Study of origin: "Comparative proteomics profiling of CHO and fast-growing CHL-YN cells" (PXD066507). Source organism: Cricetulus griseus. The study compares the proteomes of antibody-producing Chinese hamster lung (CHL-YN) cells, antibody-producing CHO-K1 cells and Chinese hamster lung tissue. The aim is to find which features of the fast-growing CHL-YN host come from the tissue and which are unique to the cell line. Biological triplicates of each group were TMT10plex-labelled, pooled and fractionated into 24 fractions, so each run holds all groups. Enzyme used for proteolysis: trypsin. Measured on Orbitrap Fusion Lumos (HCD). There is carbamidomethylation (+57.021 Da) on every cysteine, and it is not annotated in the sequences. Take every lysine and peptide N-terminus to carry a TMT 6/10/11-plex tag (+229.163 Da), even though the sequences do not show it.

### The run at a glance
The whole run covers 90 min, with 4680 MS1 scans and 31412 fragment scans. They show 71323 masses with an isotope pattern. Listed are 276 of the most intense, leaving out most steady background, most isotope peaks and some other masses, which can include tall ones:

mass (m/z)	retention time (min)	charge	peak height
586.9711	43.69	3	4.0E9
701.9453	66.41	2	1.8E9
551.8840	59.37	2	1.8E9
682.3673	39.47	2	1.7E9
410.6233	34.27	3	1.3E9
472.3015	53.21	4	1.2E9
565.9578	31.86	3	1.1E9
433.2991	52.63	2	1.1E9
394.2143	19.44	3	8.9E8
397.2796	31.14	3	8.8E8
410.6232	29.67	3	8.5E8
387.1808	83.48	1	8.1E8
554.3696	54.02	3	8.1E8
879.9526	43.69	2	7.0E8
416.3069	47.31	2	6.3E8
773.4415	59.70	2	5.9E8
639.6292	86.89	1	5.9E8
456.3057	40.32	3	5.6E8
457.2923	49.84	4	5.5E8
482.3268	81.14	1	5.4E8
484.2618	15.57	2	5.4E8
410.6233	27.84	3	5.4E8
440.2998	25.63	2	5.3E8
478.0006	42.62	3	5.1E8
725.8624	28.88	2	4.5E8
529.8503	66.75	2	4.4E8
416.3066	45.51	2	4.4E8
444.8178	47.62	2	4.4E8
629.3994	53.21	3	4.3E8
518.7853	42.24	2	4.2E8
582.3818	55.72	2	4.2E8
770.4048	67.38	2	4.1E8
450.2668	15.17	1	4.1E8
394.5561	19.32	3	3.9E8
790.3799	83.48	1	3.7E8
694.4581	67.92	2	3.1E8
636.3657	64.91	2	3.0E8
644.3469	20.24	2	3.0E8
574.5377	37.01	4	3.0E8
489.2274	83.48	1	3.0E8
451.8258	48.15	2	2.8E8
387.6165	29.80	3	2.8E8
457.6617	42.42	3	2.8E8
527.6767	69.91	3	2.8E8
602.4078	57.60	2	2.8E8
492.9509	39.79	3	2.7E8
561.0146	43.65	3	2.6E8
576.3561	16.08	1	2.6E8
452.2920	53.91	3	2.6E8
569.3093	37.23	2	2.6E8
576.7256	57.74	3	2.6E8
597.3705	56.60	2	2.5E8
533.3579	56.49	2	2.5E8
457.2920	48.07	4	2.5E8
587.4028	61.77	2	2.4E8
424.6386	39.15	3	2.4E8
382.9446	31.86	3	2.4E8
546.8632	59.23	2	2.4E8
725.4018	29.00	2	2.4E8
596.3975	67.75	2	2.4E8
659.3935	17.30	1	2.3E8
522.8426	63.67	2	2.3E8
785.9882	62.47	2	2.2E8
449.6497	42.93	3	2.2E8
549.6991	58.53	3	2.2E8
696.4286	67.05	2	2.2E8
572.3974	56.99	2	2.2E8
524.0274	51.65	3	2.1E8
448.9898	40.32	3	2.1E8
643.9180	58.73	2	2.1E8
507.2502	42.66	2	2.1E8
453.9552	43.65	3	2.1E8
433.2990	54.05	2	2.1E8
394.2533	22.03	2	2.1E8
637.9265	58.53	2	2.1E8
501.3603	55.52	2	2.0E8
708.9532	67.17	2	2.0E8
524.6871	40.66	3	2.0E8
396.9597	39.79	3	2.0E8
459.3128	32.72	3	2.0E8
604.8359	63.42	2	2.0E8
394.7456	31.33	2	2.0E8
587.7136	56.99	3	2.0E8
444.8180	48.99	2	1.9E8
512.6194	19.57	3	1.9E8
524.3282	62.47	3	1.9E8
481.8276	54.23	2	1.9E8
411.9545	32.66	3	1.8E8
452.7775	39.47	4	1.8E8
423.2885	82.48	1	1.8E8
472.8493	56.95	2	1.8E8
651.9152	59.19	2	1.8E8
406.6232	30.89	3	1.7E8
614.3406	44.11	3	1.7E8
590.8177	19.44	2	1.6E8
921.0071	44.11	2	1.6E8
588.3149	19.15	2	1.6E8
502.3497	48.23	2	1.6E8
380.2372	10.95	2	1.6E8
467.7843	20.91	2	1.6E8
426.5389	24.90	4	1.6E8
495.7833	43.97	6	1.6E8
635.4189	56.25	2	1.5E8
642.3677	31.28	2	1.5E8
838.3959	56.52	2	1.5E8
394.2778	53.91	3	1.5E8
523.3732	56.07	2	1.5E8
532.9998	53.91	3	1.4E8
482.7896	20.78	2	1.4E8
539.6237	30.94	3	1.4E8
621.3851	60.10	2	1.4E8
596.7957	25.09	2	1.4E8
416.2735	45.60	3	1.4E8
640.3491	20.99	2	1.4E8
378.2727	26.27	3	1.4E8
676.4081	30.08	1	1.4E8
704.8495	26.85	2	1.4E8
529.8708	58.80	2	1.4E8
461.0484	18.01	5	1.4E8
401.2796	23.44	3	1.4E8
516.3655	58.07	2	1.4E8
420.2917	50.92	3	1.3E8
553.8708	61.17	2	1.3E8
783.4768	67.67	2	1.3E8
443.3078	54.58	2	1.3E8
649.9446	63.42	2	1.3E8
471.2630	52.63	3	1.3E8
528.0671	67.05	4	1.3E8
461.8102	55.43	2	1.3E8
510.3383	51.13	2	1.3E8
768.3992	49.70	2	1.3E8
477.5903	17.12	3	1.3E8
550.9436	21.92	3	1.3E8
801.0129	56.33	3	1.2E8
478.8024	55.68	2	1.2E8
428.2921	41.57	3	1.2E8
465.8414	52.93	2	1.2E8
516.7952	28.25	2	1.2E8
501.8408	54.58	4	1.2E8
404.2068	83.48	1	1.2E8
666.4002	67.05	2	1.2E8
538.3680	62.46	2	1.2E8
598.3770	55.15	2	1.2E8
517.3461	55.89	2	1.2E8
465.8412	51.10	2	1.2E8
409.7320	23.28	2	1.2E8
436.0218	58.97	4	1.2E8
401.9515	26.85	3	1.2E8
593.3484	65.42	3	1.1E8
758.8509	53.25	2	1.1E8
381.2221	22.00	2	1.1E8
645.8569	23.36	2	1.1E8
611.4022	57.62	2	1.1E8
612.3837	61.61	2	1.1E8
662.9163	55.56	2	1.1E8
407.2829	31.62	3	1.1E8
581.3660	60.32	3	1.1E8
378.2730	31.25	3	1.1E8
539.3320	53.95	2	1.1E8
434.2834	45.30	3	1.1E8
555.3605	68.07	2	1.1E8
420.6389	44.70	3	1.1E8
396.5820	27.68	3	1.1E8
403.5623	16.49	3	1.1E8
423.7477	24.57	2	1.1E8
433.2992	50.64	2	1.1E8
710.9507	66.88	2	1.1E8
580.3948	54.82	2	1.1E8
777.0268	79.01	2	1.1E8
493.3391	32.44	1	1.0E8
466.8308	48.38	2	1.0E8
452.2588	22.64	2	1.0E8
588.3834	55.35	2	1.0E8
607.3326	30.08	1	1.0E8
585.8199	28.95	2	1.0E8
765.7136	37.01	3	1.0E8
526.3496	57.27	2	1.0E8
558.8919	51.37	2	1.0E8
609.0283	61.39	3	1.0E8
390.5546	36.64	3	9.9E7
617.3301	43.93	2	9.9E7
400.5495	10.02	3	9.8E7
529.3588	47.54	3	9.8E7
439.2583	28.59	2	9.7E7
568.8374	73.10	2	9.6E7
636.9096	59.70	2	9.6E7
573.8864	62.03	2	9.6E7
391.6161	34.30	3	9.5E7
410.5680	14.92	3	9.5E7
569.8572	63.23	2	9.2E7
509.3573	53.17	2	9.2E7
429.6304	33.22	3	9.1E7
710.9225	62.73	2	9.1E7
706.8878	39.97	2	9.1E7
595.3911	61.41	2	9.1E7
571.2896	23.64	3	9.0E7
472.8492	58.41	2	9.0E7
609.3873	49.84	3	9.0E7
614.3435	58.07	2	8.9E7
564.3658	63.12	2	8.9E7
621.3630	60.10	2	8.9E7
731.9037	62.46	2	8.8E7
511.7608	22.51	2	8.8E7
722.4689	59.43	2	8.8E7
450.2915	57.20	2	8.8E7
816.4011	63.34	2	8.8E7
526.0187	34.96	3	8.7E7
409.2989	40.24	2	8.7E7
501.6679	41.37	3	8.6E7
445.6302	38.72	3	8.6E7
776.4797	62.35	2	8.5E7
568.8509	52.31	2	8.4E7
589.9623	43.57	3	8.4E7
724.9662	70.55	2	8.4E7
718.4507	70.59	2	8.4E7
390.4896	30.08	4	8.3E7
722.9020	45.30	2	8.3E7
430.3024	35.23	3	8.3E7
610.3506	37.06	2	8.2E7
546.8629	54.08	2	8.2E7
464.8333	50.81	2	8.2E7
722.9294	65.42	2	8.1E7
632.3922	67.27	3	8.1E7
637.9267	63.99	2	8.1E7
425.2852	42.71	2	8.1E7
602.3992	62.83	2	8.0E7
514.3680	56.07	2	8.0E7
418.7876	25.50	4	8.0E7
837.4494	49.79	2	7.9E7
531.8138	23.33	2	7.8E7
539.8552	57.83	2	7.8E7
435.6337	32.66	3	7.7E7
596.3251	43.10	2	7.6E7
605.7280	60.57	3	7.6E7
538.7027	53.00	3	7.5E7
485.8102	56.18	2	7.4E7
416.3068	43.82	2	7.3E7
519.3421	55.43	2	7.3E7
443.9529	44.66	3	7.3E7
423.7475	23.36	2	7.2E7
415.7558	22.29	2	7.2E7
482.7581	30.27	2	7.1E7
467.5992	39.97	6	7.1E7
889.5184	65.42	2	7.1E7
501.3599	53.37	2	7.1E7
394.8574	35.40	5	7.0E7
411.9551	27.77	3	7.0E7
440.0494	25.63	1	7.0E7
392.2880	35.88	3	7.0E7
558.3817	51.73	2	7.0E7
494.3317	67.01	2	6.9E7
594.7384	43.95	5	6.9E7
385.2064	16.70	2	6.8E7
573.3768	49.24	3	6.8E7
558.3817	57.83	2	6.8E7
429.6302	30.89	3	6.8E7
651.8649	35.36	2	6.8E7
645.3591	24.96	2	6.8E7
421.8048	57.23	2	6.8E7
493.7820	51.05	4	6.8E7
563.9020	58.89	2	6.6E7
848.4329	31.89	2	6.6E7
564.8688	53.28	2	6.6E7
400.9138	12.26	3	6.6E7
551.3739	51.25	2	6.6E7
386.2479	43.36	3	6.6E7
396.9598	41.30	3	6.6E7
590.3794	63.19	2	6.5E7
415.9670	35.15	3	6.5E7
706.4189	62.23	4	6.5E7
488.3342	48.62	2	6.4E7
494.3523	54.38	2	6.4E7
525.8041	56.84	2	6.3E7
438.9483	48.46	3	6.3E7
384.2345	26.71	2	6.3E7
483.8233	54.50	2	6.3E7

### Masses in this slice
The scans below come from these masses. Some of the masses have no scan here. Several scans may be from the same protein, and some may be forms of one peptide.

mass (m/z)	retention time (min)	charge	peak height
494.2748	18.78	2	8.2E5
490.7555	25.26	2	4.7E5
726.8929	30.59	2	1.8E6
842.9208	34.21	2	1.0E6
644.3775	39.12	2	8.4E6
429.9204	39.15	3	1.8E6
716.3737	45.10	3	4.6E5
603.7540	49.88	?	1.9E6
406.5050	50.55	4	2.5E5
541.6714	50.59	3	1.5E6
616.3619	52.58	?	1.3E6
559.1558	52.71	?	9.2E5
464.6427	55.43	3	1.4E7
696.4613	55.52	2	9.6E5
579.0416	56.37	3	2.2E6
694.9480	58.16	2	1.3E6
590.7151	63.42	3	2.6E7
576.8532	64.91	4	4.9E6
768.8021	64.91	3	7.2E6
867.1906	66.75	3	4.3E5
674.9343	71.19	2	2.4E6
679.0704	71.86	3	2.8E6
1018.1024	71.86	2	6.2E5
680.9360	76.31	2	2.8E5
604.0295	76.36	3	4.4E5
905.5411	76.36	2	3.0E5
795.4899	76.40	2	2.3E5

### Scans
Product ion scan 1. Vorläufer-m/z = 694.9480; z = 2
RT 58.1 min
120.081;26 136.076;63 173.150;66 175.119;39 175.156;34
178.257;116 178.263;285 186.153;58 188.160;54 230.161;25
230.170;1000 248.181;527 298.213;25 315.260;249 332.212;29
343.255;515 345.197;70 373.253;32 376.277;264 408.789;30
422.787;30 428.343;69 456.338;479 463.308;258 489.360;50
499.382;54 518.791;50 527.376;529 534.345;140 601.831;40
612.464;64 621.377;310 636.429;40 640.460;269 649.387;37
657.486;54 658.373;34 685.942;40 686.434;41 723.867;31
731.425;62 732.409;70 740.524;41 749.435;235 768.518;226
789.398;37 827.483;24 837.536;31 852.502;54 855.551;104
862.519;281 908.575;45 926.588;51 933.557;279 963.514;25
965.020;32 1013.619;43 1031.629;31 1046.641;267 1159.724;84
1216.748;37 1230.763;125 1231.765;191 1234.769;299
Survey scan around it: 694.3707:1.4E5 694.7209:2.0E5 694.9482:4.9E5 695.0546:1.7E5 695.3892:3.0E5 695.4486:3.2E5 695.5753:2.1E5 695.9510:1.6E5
Likeliest peptide: LLALQSASK, 99%
Annotation: 230.17 (cleaved tag); 298.21 (internal-LAL); 315.26 (a1+); 343.26 (b1+); 376.28 (y1+); 428.34 (a2+); 456.34 (b2+); 463.31 (y2+); 499.38 (a3+); 527.38 (b3+); 534.35 (y3+); 612.46 (a4+); 621.38 (y4+); 640.46 (b4+); 685.94 (p-H2O++); 686.43 (p-NH3++); 731.43 (y5-H2O+); 732.41 (y5-NH3+); 740.52 (a5+); 749.44 (y5+); 768.52 (b5+); 837.54 (b6-H2O+); 855.55 (b6+); 862.52 (y6+); 908.58 (b7-H2O+); 926.59 (b7+); 933.56 (y7+); 1013.62 (b8+); 1046.64 (y8+)

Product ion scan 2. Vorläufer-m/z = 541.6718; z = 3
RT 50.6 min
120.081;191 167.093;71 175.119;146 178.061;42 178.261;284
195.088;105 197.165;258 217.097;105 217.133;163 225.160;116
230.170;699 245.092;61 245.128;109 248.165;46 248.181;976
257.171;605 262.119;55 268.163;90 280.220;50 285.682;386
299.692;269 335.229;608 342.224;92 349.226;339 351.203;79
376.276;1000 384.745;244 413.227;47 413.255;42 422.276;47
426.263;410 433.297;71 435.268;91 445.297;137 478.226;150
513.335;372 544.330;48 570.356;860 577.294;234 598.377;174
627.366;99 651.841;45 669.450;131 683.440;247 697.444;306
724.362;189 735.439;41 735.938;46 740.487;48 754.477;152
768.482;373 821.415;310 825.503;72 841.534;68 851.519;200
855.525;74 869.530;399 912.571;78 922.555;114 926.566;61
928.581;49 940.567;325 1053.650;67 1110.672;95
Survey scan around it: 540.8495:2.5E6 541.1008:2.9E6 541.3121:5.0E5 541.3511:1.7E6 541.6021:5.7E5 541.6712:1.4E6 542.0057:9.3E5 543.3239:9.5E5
Likeliest peptide: LDLNLAAAVHK, 98%
Annotation: 230.17 (cleaved tag); 257.17 (y2++); 342.22 (y4++); 376.28 (y1+); 513.34 (y2+); 683.44 (y4+); 754.48 (y5+); 841.53 (a6+); 851.52 (b6-H2O+); 869.53 (b6+); 912.57 (a7+); 922.56 (b7-H2O+); 940.57 (b7+); 1110.67 (b9+)

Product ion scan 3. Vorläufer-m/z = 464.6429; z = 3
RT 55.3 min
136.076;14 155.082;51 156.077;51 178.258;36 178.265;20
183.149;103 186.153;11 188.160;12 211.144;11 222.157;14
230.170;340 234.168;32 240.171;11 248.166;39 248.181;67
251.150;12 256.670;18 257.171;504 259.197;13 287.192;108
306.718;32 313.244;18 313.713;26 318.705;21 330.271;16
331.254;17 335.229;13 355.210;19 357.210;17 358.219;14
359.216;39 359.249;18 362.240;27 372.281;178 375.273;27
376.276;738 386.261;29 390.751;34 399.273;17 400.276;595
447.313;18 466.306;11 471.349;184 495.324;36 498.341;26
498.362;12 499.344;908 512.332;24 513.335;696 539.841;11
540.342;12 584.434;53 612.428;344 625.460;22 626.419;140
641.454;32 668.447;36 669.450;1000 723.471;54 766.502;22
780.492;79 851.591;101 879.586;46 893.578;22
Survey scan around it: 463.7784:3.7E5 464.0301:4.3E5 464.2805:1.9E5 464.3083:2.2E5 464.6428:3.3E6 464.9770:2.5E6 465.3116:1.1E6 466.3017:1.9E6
Likeliest peptide: GLVLGPIHK, 99%
Annotation: 155.08 (internal-GP); 183.15 (internal-PI-CO); 211.14 (internal-PI); 230.17 (cleaved tag); 251.15 (internal-IH); 257.17 (y2++); 259.20 (a1+); 287.19 (b1+); 313.71 (y3++); 359.25 (y1-NH3+); 362.24 (y4++); 372.28 (a2+); 376.28 (y1+); 390.75 (y5++); 400.28 (b2+); 471.35 (a3+); 495.32 (y2-H2O+); 499.34 (b3+); 513.34 (y2+); 584.43 (a4+); 612.43 (b4+); 626.42 (y3+); 641.45 (a5+); 669.45 (b5+); 723.47 (y4+); 766.50 (b6+); 780.49 (y5+); 851.59 (a7+); 879.59 (b7+); 893.58 (y6+)

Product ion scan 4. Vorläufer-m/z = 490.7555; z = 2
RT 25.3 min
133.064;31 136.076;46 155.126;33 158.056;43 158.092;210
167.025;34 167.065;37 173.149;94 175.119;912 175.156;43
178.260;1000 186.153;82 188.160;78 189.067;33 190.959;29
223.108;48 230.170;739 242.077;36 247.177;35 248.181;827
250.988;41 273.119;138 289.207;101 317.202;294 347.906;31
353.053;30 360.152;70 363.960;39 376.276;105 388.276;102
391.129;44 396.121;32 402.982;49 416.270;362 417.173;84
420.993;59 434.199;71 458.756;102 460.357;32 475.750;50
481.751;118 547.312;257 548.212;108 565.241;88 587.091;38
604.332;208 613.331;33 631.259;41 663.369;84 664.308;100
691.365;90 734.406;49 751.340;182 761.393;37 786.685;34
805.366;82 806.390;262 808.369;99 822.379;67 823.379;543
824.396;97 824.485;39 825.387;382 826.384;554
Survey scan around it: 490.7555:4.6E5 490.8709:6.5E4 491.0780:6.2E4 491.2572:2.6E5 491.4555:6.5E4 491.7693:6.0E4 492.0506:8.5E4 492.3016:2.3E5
Likeliest peptide: SVMGSDR, 99%
Annotation: 158.09 (y1-NH3+); 175.12 (y1+); 230.17 (cleaved tag); 273.12 (y2-NH3+); 289.21 (a1+); 317.20 (b1+); 360.15 (y3-NH3+); 388.28 (a2+); 391.13 (internal-MGSD); 416.27 (b2+); 417.17 (y4-NH3+); 434.20 (y4+); 481.75 (p-H2O++); 547.31 (b3+); 548.21 (y5-NH3+); 565.24 (y5+); 604.33 (b4+); 663.37 (a5+); 664.31 (y6+); 691.37 (b5+); 806.39 (b6+)

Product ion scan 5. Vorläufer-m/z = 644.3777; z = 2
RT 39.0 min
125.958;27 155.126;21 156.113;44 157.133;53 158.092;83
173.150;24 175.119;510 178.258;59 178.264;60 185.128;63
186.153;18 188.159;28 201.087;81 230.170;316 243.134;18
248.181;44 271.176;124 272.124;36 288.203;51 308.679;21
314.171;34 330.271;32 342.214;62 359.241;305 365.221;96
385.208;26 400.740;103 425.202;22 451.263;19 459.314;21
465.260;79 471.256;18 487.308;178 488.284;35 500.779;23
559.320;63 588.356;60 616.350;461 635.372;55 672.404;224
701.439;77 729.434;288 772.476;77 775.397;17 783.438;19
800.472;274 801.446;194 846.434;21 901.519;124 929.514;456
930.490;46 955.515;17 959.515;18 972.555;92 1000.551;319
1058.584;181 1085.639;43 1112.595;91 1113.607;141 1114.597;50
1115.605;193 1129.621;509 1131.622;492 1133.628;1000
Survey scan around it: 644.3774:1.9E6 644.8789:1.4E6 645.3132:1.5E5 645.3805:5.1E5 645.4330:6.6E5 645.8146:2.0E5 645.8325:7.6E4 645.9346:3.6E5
Likeliest peptide: AVSELAEALR, 99%
Annotation: 157.13 (internal-LA-CO); 158.09 (y1-NH3+); 175.12 (y1+); 185.13 (internal-LA); 201.09 (internal-AE); 230.17 (cleaved tag); 243.13 (internal-EL); 271.18 (y2-NH3+); 272.12 (internal-AEA); 288.20 (y2+); 314.17 (internal-ELA); 342.21 (y3-NH3+); 359.24 (y3+); 385.21 (internal-LAEA); 459.31 (a3+); 471.26 (y4-NH3+); 487.31 (b3+); 488.28 (y4+); 559.32 (y5+); 588.36 (a4+); 616.35 (b4+); 635.37 (p-H2O++); 672.40 (y6+); 701.44 (a5+); 729.43 (b5+); 772.48 (a6+); 783.44 (y7-H2O+); 800.47 (b6+); 801.45 (y7+); 901.52 (a7+); 929.51 (b7+); 972.56 (a8+); 1000.55 (b8+)

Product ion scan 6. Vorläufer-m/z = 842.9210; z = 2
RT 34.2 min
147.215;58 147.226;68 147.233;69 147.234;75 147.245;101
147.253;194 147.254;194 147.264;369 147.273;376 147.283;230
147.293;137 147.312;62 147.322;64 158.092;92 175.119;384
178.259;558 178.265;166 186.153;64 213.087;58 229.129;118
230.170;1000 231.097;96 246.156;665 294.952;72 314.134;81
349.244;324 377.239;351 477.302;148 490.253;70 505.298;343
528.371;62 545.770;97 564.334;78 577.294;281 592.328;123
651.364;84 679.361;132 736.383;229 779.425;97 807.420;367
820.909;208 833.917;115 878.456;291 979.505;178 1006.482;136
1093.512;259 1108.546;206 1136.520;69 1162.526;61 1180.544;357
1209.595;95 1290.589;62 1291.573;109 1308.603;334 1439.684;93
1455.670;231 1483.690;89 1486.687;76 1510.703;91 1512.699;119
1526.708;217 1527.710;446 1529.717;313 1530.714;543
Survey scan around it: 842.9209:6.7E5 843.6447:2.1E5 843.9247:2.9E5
Likeliest peptide: FQSSGAATETTEAR, 99%
Annotation: 158.09 (y1-NH3+); 175.12 (y1+); 213.09 (internal-TE-H2O); 229.13 (y2-NH3+); 230.17 (cleaved tag); 231.10 (internal-TE); 246.16 (y2+); 349.24 (a1+); 377.24 (b1+); 477.30 (a2+); 505.30 (b2+); 564.33 (a3+); 577.29 (y5+); 592.33 (b3+); 651.36 (a4+); 679.36 (b4+); 736.38 (b5+); 779.43 (a6+); 807.42 (b6+); 833.92 (p-H2O++); 878.46 (b7+); 979.51 (b8+); 1006.48 (y10+); 1093.51 (y11+); 1108.55 (b9+); 1162.53 (y12-H2O+); 1180.54 (y12+); 1209.60 (b10+); 1290.59 (y13-H2O+); 1291.57 (y13-NH3+); 1308.60 (y13+); 1439.68 (b12+)

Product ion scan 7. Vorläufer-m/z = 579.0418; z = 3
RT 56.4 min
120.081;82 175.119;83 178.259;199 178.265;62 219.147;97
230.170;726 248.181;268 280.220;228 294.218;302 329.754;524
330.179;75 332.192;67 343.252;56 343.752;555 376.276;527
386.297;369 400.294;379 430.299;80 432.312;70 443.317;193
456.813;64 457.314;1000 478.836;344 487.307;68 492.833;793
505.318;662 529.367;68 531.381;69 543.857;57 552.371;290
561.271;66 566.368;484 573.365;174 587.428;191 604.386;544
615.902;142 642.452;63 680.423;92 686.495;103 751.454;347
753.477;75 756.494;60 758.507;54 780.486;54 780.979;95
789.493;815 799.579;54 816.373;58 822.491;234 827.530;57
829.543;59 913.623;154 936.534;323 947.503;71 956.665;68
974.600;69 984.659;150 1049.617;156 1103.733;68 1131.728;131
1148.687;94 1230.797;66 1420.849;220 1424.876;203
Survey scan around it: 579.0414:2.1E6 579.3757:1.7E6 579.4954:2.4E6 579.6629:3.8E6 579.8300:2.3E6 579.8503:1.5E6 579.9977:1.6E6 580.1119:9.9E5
Likeliest peptide: KVINAFVEK, 99%
Annotation: 120.08 (imm F); 230.17 (cleaved tag); 294.22 (b1++); 343.75 (b2++); 376.28 (y1+); 400.29 (b3++); 457.31 (b4++); 487.31 (y2-H2O+); 492.83 (b5++); 505.32 (y2+); 566.37 (b6++); 573.37 (p-NH3+++); 587.43 (b1+); 604.39 (y3+); 615.90 (b7++); 680.42 (b8++); 686.50 (b2+); 751.45 (y4+); 799.58 (b3+); 822.49 (y5+); 913.62 (b4+); 936.53 (y6+); 956.67 (a5+); 984.66 (b5+); 1049.62 (y7+); 1103.73 (a6+); 1131.73 (b6+); 1148.69 (y8+); 1230.80 (b7+)

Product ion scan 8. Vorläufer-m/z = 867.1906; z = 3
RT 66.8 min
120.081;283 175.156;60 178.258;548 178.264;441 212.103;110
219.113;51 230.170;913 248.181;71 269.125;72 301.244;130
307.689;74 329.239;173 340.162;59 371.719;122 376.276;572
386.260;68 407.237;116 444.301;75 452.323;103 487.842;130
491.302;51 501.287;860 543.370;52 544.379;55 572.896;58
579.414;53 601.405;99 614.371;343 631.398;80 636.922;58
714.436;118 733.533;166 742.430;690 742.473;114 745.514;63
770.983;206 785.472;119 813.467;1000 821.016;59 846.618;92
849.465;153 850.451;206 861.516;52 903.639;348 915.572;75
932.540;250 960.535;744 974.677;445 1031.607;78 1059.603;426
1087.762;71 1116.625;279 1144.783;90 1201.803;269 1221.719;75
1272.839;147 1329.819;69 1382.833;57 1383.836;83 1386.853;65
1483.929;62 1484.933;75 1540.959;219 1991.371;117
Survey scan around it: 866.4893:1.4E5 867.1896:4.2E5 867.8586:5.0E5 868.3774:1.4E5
Likeliest peptide: VGDLQAFVGPNAGGIAGLKK, 99%
Annotation: 120.08 (imm F); 212.10 (internal-PN); 219.11 (internal-AF); 230.17 (cleaved tag); 269.13 (internal-GPN); 301.24 (a1+); 329.24 (b1+); 340.16 (internal-GPNA); 376.28 (y1+); 386.26 (b2+); 452.32 (y4++); 487.84 (y5++); 501.29 (b3+); 544.38 (y6++); 572.90 (y7++); 601.41 (y8++); 614.37 (b4+); 636.92 (y9++); 714.44 (a5+); 733.53 (y2+); 742.43 (b5+); 742.47 (y11++); 770.98 (y12++); 785.47 (a6+); 813.47 (b6+); 846.62 (y3+); 861.52 (p-NH3+++); 903.64 (y4+); 932.54 (a7+); 960.54 (b7+); 974.68 (y5+); 1031.61 (a8+); 1059.60 (b8+); 1087.76 (y6+); 1116.63 (b9+); 1144.78 (y7+); 1201.80 (y8+); 1272.84 (y9+); 1483.93 (y11+); 1484.93 (y11+ 13C); 1540.96 (y12+)

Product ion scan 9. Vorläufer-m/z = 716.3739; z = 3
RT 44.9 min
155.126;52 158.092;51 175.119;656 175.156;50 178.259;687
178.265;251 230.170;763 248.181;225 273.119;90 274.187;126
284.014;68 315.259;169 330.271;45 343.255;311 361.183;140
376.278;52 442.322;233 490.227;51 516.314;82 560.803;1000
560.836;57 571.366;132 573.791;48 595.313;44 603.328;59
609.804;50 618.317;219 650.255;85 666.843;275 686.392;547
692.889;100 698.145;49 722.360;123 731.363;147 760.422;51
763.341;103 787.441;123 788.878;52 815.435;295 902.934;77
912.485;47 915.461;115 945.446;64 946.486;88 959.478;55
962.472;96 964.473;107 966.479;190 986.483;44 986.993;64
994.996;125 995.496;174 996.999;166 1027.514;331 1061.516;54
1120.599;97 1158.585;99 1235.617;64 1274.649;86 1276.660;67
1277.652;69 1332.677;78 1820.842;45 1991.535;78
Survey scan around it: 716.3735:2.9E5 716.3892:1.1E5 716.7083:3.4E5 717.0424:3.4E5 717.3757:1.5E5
Likeliest peptide: IVEDEPN[+0.9840]KICEADR, 99%
Annotation: 158.09 (y1-NH3+); 175.12 (y1+); 230.17 (cleaved tag); 273.12 (y2-NH3+); 315.26 (a1+); 343.26 (b1+); 361.18 (y3+); 442.32 (b2+); 490.23 (y4+); 560.80 (y7++); 571.37 (b3+); 609.80 (y8-NH3++); 618.32 (y8++); 650.26 (y5+); 666.84 (y9++); 686.39 (b4+); 692.89 (b8++); 722.36 (y10-H2O++); 731.36 (y10++); 760.42 (internal-KICE); 763.34 (y6+); 787.44 (a5+); 788.88 (y11++); 815.44 (b5+); 902.93 (y13++); 912.49 (b6+); 986.99 (b13++); 1027.51 (b7+); 1120.60 (y7+); 1235.62 (y8+); 1332.68 (y9+)

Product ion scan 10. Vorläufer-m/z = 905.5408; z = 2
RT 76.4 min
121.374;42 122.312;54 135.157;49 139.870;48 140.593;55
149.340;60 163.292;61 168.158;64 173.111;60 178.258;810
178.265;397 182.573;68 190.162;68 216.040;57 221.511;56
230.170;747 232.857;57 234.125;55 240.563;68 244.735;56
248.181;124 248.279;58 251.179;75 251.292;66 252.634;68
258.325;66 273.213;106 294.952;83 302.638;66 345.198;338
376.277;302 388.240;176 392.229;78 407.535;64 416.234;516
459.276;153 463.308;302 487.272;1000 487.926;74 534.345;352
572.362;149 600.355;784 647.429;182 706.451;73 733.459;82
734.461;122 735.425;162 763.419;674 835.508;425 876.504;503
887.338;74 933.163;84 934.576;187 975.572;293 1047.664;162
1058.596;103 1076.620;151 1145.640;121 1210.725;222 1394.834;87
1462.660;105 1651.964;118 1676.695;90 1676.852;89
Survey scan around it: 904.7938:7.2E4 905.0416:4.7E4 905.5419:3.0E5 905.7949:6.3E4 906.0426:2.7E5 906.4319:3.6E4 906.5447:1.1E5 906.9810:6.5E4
Likeliest peptide: DAAIYLVTSLASK, 99%
Annotation: 230.17 (cleaved tag); 345.20 (b1+); 376.28 (y1+); 388.24 (a2+); 416.23 (b2+); 459.28 (a3+); 463.31 (y2+); 487.27 (b3+); 534.35 (y3+); 572.36 (a4+); 600.36 (b4+); 647.43 (y4+); 734.46 (y5+); 735.43 (a5+); 763.42 (b5+); 835.51 (y6+); 876.50 (b6+); 934.58 (y7+); 975.57 (b7+); 1047.66 (y8+); 1076.62 (b8+); 1145.64 (b9-H2O+); 1210.73 (y9+)

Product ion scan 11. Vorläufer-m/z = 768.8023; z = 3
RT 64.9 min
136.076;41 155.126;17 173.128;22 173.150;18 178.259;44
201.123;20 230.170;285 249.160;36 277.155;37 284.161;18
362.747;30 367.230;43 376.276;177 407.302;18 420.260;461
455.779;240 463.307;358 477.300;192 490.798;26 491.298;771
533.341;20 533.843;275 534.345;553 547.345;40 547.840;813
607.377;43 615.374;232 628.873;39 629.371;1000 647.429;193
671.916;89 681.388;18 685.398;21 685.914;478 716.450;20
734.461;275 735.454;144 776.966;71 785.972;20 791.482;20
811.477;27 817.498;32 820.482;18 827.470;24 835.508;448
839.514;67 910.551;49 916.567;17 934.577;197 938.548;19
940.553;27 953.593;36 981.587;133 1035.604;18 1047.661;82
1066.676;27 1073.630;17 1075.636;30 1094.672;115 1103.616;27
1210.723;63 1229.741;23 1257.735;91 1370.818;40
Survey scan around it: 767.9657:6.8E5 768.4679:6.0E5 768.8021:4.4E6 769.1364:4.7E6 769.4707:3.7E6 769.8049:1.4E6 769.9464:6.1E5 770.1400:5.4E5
Relative to scan 10, the neutral mass is about 494.32 Da heavier. The peaks in common include that scan's y2+, y3+, y4+, y5+, y6+, y7+, y8+ and y9+. Moved by the same mass: that scan's b1+ to 839.51 (b3+ here), b2+ to 910.55 (b4+ here), b3+ to 981.59 (b5+ here), b4+ to 1094.67 (b6+ here), b5+ to 1257.74 (b7+ here).
Likeliest peptide: HKDAAIYLVTSLASK, 99%
Annotation: 136.08 (imm Y); 173.13 (internal-VT-CO); 201.12 (internal-VT); 230.17 (cleaved tag); 249.16 (internal-IY-CO); 277.16 (internal-IY); 362.75 (b2++); 367.23 (b1+); 376.28 (y1+); 420.26 (b3++); 455.78 (b4++); 463.31 (y2+); 491.30 (b5++); 534.35 (y3+); 547.84 (b6++); 629.37 (b7++); 647.43 (y4+); 685.91 (b8++); 716.45 (y5-H2O+); 734.46 (y5+); 735.45 (b9++); 776.97 (b10-H2O++); 785.97 (b10++); 817.50 (y6-H2O+); 820.48 (b11-H2O++); 835.51 (y6+); 839.51 (b3+); 910.55 (b4+); 916.57 (y7-H2O+); 934.58 (y7+); 953.59 (a5+); 981.59 (b5+); 1047.66 (y8+); 1066.68 (a6+); 1094.67 (b6+); 1210.72 (y9+); 1229.74 (a7+); 1257.74 (b7+); 1370.82 (b8+)

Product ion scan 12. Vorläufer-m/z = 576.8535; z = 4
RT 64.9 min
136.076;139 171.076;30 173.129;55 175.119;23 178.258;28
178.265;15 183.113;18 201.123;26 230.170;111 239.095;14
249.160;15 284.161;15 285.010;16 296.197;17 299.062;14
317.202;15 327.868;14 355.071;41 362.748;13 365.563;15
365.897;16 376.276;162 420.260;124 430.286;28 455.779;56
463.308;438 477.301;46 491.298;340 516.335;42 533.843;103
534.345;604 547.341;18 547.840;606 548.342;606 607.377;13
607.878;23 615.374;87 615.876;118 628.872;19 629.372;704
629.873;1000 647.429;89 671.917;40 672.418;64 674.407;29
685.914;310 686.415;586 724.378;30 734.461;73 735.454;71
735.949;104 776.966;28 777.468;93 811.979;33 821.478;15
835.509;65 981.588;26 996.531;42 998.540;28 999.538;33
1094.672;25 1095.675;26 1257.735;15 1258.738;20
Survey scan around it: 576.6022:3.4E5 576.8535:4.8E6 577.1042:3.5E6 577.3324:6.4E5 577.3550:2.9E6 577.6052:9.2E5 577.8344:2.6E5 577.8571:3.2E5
Same neutral mass as scan 11, in a different charge state and at about the same time. Shared peaks include scan 11's b8++, b9++, y1+, y2+, y3+, y4+, y5+ and y6+.
Likeliest peptide: HKDAAIYLVTSLASK, 99%
Annotation: 136.08 (imm Y); 173.13 (internal-VT-CO); 183.11 (internal-VT-H2O); 201.12 (internal-VT); 230.17 (cleaved tag); 327.87 (b5+++); 362.75 (b2++); 365.56 (b6+++); 365.90 (b6+++ 13C); 376.28 (y1+); 420.26 (b3++); 455.78 (b4++); 463.31 (y2+); 491.30 (b5++); 516.34 (y3-H2O+); 534.35 (y3+); 547.84 (b6++); 548.34 (b6++ 13C); 629.37 (b7++); 629.87 (b7++ 13C); 647.43 (y4+); 685.91 (b8++); 734.46 (y5+); 735.45 (b9++); 735.95 (b9++ 13C); 776.97 (b10-H2O++); 835.51 (y6+); 981.59 (b5+); 1094.67 (b6+); 1095.68 (b6+ 13C); 1257.74 (b7+); 1258.74 (b7+ 13C)

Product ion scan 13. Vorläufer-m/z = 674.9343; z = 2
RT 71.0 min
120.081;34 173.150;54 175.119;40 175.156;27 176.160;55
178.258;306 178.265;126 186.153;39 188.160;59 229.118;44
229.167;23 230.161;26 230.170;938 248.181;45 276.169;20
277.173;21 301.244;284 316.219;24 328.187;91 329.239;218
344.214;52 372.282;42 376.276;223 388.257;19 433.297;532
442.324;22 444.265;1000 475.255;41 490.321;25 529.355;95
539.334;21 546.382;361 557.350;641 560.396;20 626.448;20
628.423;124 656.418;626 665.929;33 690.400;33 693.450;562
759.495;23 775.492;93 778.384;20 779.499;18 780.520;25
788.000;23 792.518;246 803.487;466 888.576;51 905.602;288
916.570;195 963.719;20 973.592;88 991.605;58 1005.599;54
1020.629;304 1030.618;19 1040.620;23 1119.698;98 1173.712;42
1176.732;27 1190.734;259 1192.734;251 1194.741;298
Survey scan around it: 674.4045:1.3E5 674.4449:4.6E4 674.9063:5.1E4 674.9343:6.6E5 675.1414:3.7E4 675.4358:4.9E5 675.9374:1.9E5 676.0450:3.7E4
Likeliest peptide: VDLVFLGK, 99%
Annotation: 120.08 (imm F); 229.12 (internal-DL); 230.17 (cleaved tag); 301.24 (a1+); 328.19 (internal-DLV); 329.24 (b1+); 376.28 (y1+); 433.30 (y2+); 444.27 (b2+); 475.26 (internal-DLVF); 529.36 (a3+); 539.33 (b3-H2O+); 546.38 (y3+); 557.35 (b3+); 628.42 (a4+); 656.42 (b4+); 665.93 (p-H2O++); 693.45 (y4+); 775.49 (y5-NH3+); 792.52 (y5+); 803.49 (b5+); 888.58 (y6-NH3+); 905.60 (y6+); 916.57 (b6+); 973.59 (b7+); 1020.63 (y7+)

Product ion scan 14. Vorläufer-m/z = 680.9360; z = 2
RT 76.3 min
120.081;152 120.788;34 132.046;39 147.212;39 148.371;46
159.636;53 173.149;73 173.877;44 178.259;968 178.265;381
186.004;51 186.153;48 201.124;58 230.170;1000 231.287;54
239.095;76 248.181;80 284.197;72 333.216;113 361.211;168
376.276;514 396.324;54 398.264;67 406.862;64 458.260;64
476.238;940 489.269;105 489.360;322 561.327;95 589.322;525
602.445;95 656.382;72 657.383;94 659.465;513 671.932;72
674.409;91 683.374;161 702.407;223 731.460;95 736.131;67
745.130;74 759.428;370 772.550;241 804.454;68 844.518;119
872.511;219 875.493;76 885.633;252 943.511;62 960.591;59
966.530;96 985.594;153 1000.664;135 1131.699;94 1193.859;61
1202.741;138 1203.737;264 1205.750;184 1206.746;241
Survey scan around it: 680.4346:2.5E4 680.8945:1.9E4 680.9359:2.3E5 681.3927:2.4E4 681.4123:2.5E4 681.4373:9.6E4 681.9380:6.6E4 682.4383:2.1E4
Likeliest peptide: MDLIGLLK, 99%
Annotation: 230.17 (cleaved tag); 284.20 (internal-LIG); 333.22 (a1+); 361.21 (b1+); 376.28 (y1+); 476.24 (b2+); 489.36 (y2+); 561.33 (a3+); 589.32 (b3+); 602.45 (y3+); 659.47 (y4+); 671.93 (p-H2O++); 674.41 (a4+); 702.41 (b4+); 759.43 (b5+); 772.55 (y5+); 844.52 (a6+); 872.51 (b6+); 885.63 (y6+); 985.59 (b7+); 1000.66 (y7+)

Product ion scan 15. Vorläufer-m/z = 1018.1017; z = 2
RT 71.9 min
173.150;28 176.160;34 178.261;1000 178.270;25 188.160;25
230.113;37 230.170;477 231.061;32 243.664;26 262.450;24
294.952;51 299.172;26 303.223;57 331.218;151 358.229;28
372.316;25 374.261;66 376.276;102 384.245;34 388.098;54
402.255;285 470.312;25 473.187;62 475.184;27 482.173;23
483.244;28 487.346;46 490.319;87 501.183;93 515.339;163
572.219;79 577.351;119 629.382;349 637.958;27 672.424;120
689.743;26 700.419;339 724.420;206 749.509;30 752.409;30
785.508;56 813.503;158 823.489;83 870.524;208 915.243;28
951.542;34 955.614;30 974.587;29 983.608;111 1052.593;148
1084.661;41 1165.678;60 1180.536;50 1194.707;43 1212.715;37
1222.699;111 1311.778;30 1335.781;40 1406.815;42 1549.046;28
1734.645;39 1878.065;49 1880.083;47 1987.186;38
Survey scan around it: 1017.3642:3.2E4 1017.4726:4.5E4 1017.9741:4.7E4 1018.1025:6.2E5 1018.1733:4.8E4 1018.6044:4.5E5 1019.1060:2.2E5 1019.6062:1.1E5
Likeliest peptide: TALNALGITQVFSNK, 99%
Annotation: 230.11 (internal-TQ); 230.17 (cleaved tag); 299.17 (internal-ALN); 303.22 (a1+); 331.22 (b1+); 374.26 (a2+); 376.28 (y1+); 384.25 (b2-H2O+); 402.26 (b2+); 487.35 (a3+); 490.32 (y2+); 515.34 (b3+); 577.35 (y3+); 629.38 (b4+); 672.42 (a5+); 700.42 (b5+); 724.42 (y4+); 785.51 (a6+); 813.50 (b6+); 823.49 (y5+); 870.52 (b7+); 951.54 (y6+); 955.61 (a8+); 983.61 (b8+); 1052.59 (y7+); 1084.66 (b9+); 1165.68 (y8+); 1194.71 (b10-H2O+); 1212.72 (b10+); 1222.70 (y9+); 1311.78 (b11+); 1335.78 (y10+); 1406.82 (y11+)

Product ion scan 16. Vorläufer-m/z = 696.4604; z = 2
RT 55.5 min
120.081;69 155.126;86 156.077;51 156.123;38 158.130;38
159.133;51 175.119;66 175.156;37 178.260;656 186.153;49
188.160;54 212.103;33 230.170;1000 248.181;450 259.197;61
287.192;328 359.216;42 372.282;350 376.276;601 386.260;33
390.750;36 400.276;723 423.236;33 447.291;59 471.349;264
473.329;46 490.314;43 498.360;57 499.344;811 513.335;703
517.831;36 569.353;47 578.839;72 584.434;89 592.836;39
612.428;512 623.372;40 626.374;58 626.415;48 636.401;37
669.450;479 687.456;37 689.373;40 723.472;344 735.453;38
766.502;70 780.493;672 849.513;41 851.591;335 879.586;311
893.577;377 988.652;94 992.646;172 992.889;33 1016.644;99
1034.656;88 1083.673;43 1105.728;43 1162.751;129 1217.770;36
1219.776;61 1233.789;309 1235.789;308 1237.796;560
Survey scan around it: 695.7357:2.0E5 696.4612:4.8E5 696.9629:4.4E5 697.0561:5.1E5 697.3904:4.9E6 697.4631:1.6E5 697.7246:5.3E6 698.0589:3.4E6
The same neutral mass as scan 3, in a different charge state and at about the same time. The peaks in common include scan 3's b7+, y1+, y2+, y3+, y4+, y5+, y5++ and y6+.
Likeliest peptide: GLVLGPIHK, 99%
Annotation: 230.17 (cleaved tag); 259.20 (a1+); 287.19 (b1+); 372.28 (a2+); 376.28 (y1+); 390.75 (y5++); 400.28 (b2+); 447.29 (y6++); 471.35 (a3+); 499.34 (b3+); 513.34 (y2+); 584.43 (a4+); 612.43 (b4+); 626.42 (y3+); 669.45 (b5+); 687.46 (p-H2O++); 723.47 (y4+); 766.50 (b6+); 780.49 (y5+); 851.59 (a7+); 879.59 (b7+); 893.58 (y6+); 988.65 (a8+); 992.65 (y7+); 1016.64 (b8+); 1105.73 (y8+)

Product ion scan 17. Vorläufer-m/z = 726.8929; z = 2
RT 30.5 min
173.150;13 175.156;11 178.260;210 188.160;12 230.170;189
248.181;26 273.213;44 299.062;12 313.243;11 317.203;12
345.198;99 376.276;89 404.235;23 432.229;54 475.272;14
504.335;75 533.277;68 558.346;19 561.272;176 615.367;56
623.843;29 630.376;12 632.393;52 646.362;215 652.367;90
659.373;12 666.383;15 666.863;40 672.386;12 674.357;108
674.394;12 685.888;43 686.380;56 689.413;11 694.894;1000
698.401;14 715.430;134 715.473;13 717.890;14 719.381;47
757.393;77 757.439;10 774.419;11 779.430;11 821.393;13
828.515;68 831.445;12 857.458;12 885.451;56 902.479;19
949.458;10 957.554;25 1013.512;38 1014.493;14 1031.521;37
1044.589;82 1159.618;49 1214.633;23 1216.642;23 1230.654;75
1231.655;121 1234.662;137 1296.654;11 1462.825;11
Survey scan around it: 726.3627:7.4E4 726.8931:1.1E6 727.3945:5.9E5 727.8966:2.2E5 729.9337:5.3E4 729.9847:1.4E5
Likeliest peptide: DSEIM[+15.9949]QQK, 99%
Annotation: 230.17 (cleaved tag); 317.20 (a1+); 345.20 (b1+); 376.28 (y1+); 404.24 (a2+); 432.23 (b2+); 504.34 (y2+); 533.28 (a3+); 561.27 (b3+); 615.37 (y3-NH3+); 632.39 (y3+); 646.36 (a4+); 674.36 (b4+); 694.89 (p-CH4SO++); 715.43 (y4-CH4SO+); 717.89 (p-H2O++); 757.39 (b5-CH4SO+); 779.43 (y4+); 821.39 (b5+); 828.52 (y5-CH4SO+); 885.45 (b6-CH4SO+); 949.46 (b6+); 957.55 (y6-CH4SO+); 1013.51 (b7-CH4SO+); 1044.59 (y7-CH4SO+)

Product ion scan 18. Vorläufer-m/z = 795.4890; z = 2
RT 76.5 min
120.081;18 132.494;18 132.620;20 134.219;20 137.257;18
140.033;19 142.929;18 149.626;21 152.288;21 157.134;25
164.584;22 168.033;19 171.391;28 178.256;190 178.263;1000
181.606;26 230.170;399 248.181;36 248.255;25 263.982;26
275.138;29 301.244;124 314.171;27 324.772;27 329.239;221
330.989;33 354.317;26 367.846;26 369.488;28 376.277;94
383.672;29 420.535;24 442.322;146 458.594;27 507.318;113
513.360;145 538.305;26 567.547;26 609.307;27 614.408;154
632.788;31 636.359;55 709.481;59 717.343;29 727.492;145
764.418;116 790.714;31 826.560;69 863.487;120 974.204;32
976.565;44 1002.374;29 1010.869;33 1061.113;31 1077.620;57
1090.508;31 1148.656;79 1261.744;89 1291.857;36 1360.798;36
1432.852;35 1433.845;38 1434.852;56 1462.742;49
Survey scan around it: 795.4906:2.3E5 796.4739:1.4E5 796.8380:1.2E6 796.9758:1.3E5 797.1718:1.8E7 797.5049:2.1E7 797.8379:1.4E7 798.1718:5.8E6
Likeliest peptide: VLATLVQEMK, 99%
Annotation: 230.17 (cleaved tag); 301.24 (a1+); 329.24 (b1+); 376.28 (y1+); 442.32 (b2+); 507.32 (y2+); 513.36 (b3+); 614.41 (b4+); 636.36 (y3+); 709.48 (b5-H2O+); 727.49 (b5+); 764.42 (y4+); 826.56 (b6+); 863.49 (y5+); 976.57 (y6+); 1077.62 (y7+); 1148.66 (y8+); 1261.74 (y9+)

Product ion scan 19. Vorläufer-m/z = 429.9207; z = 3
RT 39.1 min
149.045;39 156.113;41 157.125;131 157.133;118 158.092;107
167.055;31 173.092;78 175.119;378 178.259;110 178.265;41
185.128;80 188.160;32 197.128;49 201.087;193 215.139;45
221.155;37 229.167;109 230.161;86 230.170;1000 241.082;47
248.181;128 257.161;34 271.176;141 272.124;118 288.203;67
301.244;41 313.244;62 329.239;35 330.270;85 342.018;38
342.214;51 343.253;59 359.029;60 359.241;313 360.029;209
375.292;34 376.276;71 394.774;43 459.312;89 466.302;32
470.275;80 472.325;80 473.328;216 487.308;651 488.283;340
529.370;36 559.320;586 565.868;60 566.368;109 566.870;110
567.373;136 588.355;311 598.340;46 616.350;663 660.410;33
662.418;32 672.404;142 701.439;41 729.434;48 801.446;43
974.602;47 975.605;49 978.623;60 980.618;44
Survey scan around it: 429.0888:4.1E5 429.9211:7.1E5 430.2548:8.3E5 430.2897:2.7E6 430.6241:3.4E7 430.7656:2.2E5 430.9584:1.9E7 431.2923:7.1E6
The same neutral mass as scan 5, at another charge and at about the same time. Recurring here: that scan's b5+, y1+, y2+, y3+, y4+, y5+, y6+ and y7+.
Likeliest peptide: AVSELAEALR, 99%
Annotation: 157.13 (internal-LA-CO); 158.09 (y1-NH3+); 173.09 (internal-AE-CO); 175.12 (y1+); 185.13 (internal-LA); 201.09 (internal-AE); 230.17 (cleaved tag); 271.18 (y2-NH3+); 272.12 (internal-AEA); 288.20 (y2+); 342.21 (y3-NH3+); 359.24 (y3+); 459.31 (a3+); 470.28 (y4-H2O+); 487.31 (b3+); 488.28 (y4+); 559.32 (y5+); 588.36 (a4+); 598.34 (b4-H2O+); 616.35 (b4+); 672.40 (y6+); 701.44 (a5+); 729.43 (b5+); 801.45 (y7+)

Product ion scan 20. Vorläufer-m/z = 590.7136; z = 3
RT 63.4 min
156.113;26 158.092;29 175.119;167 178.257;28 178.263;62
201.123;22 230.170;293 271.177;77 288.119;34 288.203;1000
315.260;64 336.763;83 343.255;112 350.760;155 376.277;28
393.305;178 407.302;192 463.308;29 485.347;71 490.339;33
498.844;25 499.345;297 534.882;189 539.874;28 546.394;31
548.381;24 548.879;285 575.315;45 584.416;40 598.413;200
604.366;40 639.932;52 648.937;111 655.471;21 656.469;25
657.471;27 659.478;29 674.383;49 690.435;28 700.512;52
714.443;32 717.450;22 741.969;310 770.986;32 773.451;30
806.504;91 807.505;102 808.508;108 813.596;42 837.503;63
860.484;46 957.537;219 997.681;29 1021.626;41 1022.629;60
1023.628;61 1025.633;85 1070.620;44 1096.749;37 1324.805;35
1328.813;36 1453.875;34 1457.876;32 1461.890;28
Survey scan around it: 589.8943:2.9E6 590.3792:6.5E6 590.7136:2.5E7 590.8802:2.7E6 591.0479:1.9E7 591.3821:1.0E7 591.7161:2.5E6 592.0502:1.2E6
Likeliest peptide: LKLPSVVTADLR, 99%
Annotation: 158.09 (y1-NH3+); 175.12 (y1+); 201.12 (internal-VT); 230.17 (cleaved tag); 271.18 (y2-NH3+); 288.12 (internal-TAD); 288.20 (y2+); 315.26 (a1+); 343.26 (b1+); 350.76 (b2++); 407.30 (b3++); 490.34 (b5-H2O++); 499.35 (b5++); 539.87 (b6-H2O++); 548.88 (b6++); 575.32 (y5+); 598.41 (b7++); 639.93 (b8-H2O++); 648.94 (b8++); 674.38 (y6+); 700.51 (b2+); 714.44 (y11++); 741.97 (b10++); 773.45 (y7+); 813.60 (b3+); 860.48 (y8+); 957.54 (y9+); 997.68 (b5+); 1070.62 (y10+); 1096.75 (b6+)

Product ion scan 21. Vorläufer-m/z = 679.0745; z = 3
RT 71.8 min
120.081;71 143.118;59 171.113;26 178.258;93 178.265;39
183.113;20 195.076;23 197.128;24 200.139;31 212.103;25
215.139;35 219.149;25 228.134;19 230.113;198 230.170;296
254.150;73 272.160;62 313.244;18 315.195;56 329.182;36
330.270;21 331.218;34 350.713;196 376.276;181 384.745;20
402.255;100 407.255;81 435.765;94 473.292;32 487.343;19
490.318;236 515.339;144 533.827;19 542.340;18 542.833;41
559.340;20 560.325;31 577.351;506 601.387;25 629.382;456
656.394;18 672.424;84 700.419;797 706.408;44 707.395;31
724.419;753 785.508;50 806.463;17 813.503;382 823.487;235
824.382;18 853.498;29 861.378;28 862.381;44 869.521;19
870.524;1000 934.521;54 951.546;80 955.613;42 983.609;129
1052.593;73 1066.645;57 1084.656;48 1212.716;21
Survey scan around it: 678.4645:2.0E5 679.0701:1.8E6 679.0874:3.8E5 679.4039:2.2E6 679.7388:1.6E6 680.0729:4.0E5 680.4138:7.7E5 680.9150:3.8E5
The same neutral mass as scan 15, at another charge and at about the same time. Shared peaks include scan 15's b10+, y1+, y2+, y3+, y4+, y5+, y6+ and y7+.
Likeliest peptide: TALNALGITQVFSNK, 90%
Annotation: 120.08 (imm F); 143.12 (internal-LG-CO); 171.11 (internal-LG); 197.13 (internal-IT-H2O); 200.14 (internal-LN-CO); 212.10 (internal-TQ-H2O); 215.14 (internal-IT); 228.13 (internal-LN); 230.11 (internal-TQ); 230.17 (cleaved tag); 254.15 (internal-GIT-H2O); 272.16 (internal-GIT); 329.18 (internal-TQV); 331.22 (b1+); 376.28 (y1+); 402.26 (b2+); 473.29 (y2-NH3+); 487.34 (a3+); 490.32 (y2+); 515.34 (b3+); 559.34 (y3-H2O+); 560.33 (y3-NH3+); 577.35 (y3+); 601.39 (a4+); 629.38 (b4+); 672.42 (a5+); 700.42 (b5+); 706.41 (y4-H2O+); 707.40 (y4-NH3+); 724.42 (y4+); 785.51 (a6+); 806.46 (y5-NH3+); 813.50 (b6+); 823.49 (y5+); 853.50 (b7-NH3+); 870.52 (b7+); 934.52 (y6-NH3+); 951.55 (y6+); 955.61 (a8+); 983.61 (b8+); 1052.59 (y7+); 1066.65 (b9-H2O+); 1084.66 (b9+); 1212.72 (b10+)

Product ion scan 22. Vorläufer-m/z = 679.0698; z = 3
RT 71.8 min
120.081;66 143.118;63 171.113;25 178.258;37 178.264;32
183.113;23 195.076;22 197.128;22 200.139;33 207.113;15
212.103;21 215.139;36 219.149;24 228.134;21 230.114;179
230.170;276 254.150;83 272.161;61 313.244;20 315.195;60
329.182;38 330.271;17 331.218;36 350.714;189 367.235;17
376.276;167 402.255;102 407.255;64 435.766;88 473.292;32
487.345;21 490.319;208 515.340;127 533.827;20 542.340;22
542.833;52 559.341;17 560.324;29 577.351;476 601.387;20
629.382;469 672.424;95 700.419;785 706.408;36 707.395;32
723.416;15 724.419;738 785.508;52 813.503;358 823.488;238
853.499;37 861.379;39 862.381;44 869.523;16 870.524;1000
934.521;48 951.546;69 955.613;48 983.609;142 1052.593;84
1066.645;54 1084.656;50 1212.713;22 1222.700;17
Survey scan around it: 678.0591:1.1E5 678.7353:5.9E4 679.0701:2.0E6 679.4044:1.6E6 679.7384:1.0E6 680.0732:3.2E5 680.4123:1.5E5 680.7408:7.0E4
Same neutral mass as scan 15, in a different charge state and at about the same time. The peaks in common include scan 15's y1+, y2+, y3+, y4+, y5+, y6+, y7+ and y9+.
Likeliest peptide: TALNALGITQVFSNK, 99%
Annotation: 120.08 (imm F); 143.12 (internal-LG-CO); 171.11 (internal-LG); 197.13 (internal-IT-H2O); 200.14 (internal-LN-CO); 212.10 (internal-TQ-H2O); 215.14 (internal-IT); 228.13 (internal-LN); 230.11 (internal-TQ); 230.17 (cleaved tag); 254.15 (internal-GIT-H2O); 272.16 (internal-GIT); 329.18 (internal-TQV); 331.22 (b1+); 376.28 (y1+); 402.26 (b2+); 473.29 (y2-NH3+); 487.35 (a3+); 490.32 (y2+); 515.34 (b3+); 559.34 (y3-H2O+); 560.32 (y3-NH3+); 577.35 (y3+); 601.39 (a4+); 629.38 (b4+); 672.42 (a5+); 700.42 (b5+); 706.41 (y4-H2O+); 707.40 (y4-NH3+); 724.42 (y4+); 785.51 (a6+); 813.50 (b6+); 823.49 (y5+); 853.50 (b7-NH3+); 870.52 (b7+); 934.52 (y6-NH3+); 951.55 (y6+); 955.61 (a8+); 983.61 (b8+); 1052.59 (y7+); 1066.65 (b9-H2O+); 1084.66 (b9+); 1212.71 (b10+); 1222.70 (y9+)

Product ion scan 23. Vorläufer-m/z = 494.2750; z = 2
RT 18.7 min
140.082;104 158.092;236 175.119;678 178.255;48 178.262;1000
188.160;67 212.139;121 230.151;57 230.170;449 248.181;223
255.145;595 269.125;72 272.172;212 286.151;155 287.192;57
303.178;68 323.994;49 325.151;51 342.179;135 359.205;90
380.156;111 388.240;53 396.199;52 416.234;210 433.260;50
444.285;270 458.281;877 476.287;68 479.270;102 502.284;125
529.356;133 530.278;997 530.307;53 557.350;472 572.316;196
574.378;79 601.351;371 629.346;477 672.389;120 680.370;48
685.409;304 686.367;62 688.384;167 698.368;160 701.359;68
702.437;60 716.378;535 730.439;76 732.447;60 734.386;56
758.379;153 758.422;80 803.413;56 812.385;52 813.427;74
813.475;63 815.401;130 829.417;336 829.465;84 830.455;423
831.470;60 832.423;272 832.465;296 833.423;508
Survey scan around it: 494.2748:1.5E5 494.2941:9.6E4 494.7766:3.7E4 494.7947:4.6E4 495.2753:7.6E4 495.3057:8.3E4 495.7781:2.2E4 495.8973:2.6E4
Likeliest peptide: GENVSPR, 99%
Annotation: 158.09 (y1-NH3+); 175.12 (y1+); 230.17 (cleaved tag); 255.15 (y2-NH3+); 272.17 (y2+); 287.19 (b1+); 342.18 (y3-NH3+); 359.21 (y3+); 388.24 (a2+); 416.23 (b2+); 502.28 (a3+); 530.28 (b3+); 572.32 (y5+); 601.35 (a4+); 629.35 (b4+); 688.38 (a5+); 698.37 (b5-H2O+); 701.36 (y6+); 716.38 (b5+); 813.43 (b6+)

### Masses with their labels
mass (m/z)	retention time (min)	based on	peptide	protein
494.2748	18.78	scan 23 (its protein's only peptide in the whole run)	GENVSPR	Synj2 (rests on one peptide)
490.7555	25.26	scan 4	SVMGSDR	Dlg5
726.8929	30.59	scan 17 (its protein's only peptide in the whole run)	DSEIM[+15.9949]QQK	Serf1a (rests on one peptide)
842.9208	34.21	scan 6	FQSSGAATETTEAR	Setd1a
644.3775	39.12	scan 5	AVSELAEALR	Dlg5
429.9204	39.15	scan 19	AVSELAEALR	Dlg5
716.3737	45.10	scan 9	IVEDEPN[+0.9840]KICEADR	Cse1l
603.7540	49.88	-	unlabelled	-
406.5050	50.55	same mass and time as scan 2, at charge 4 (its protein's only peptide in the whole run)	LDLNLAAAVHK	[histone H3]-trimethyl-L-lysine(4) demethylase (A0A061HXL3) (rests on one peptide)
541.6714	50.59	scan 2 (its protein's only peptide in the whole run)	LDLNLAAAVHK	[histone H3]-trimethyl-L-lysine(4) demethylase (A0A061HXL3) (rests on one peptide)
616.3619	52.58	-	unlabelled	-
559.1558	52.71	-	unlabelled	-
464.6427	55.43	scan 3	GLVLGPIHK	Amino acid transporter heavy chain SLC3A2 (A0A8C2QQ95)
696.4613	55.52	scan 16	GLVLGPIHK	Amino acid transporter heavy chain SLC3A2 (A0A8C2QQ95)
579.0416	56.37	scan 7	KVINAFVEK	Serpina1
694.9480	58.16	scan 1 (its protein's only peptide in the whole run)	LLALQSASK	Zfc3h1 (rests on one peptide)
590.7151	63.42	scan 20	LKLPSVVTADLR	Etfb
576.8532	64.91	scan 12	HKDAAIYLVTSLASK	Cse1l
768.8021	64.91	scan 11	HKDAAIYLVTSLASK	Cse1l
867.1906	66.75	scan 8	VGDLQAFVGPNAGGIAGLKK	Amino acid transporter heavy chain SLC3A2 (A0A8C2QQ95)
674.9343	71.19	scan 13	VDLVFLGK	Etfb
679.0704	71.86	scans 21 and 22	TALNALGITQVFSNK	Serpina1
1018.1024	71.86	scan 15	TALNALGITQVFSNK	Serpina1
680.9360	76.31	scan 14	MDLIGLLK	Agpat4
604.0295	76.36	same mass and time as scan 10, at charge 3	DAAIYLVTSLASK	Cse1l
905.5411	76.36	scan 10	DAAIYLVTSLASK	Cse1l
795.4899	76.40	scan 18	VLATLVQEMK	Setd1a

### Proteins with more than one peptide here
- Scans 3, 8 and 16: 2 peptides of Amino acid transporter heavy chain SLC3A2 (A0A8C2QQ95). These scans cover residues 161-180 and 192-200 of its 572 residues.
- Scans 4, 5 and 19: 2 peptides of Disks large homolog 5 (Dlg5, A0A9J7F068). These scans cover residues 554-563 and 1287-1293 of its 1923 residues.
- Scans 6 and 18: 2 peptides of [histone H3]-lysine(4) N-methyltransferase (Setd1a, A0A9J7JHN1). These scans cover residues 204-217 and 808-817 of its 1723 residues.
- Scans 7, 15, 21 and 22: 2 peptides of Alpha-1-antitrypsin (Serpina1, G3I296). These scans cover residues 174-182 and 320-334 of its 412 residues.
- Scans 9, 10, 11 and 12: 3 peptides of Exportin-2 (Cse1l, G3HES3). These scans cover residues 76-89 and 426-440 of its 971 residues.
- Scans 13 and 20: 2 peptides of Electron transfer flavoprotein subunit beta (Etfb, G3IDB9). These scans cover residues 117-124 and 175-186 of its 255 residues.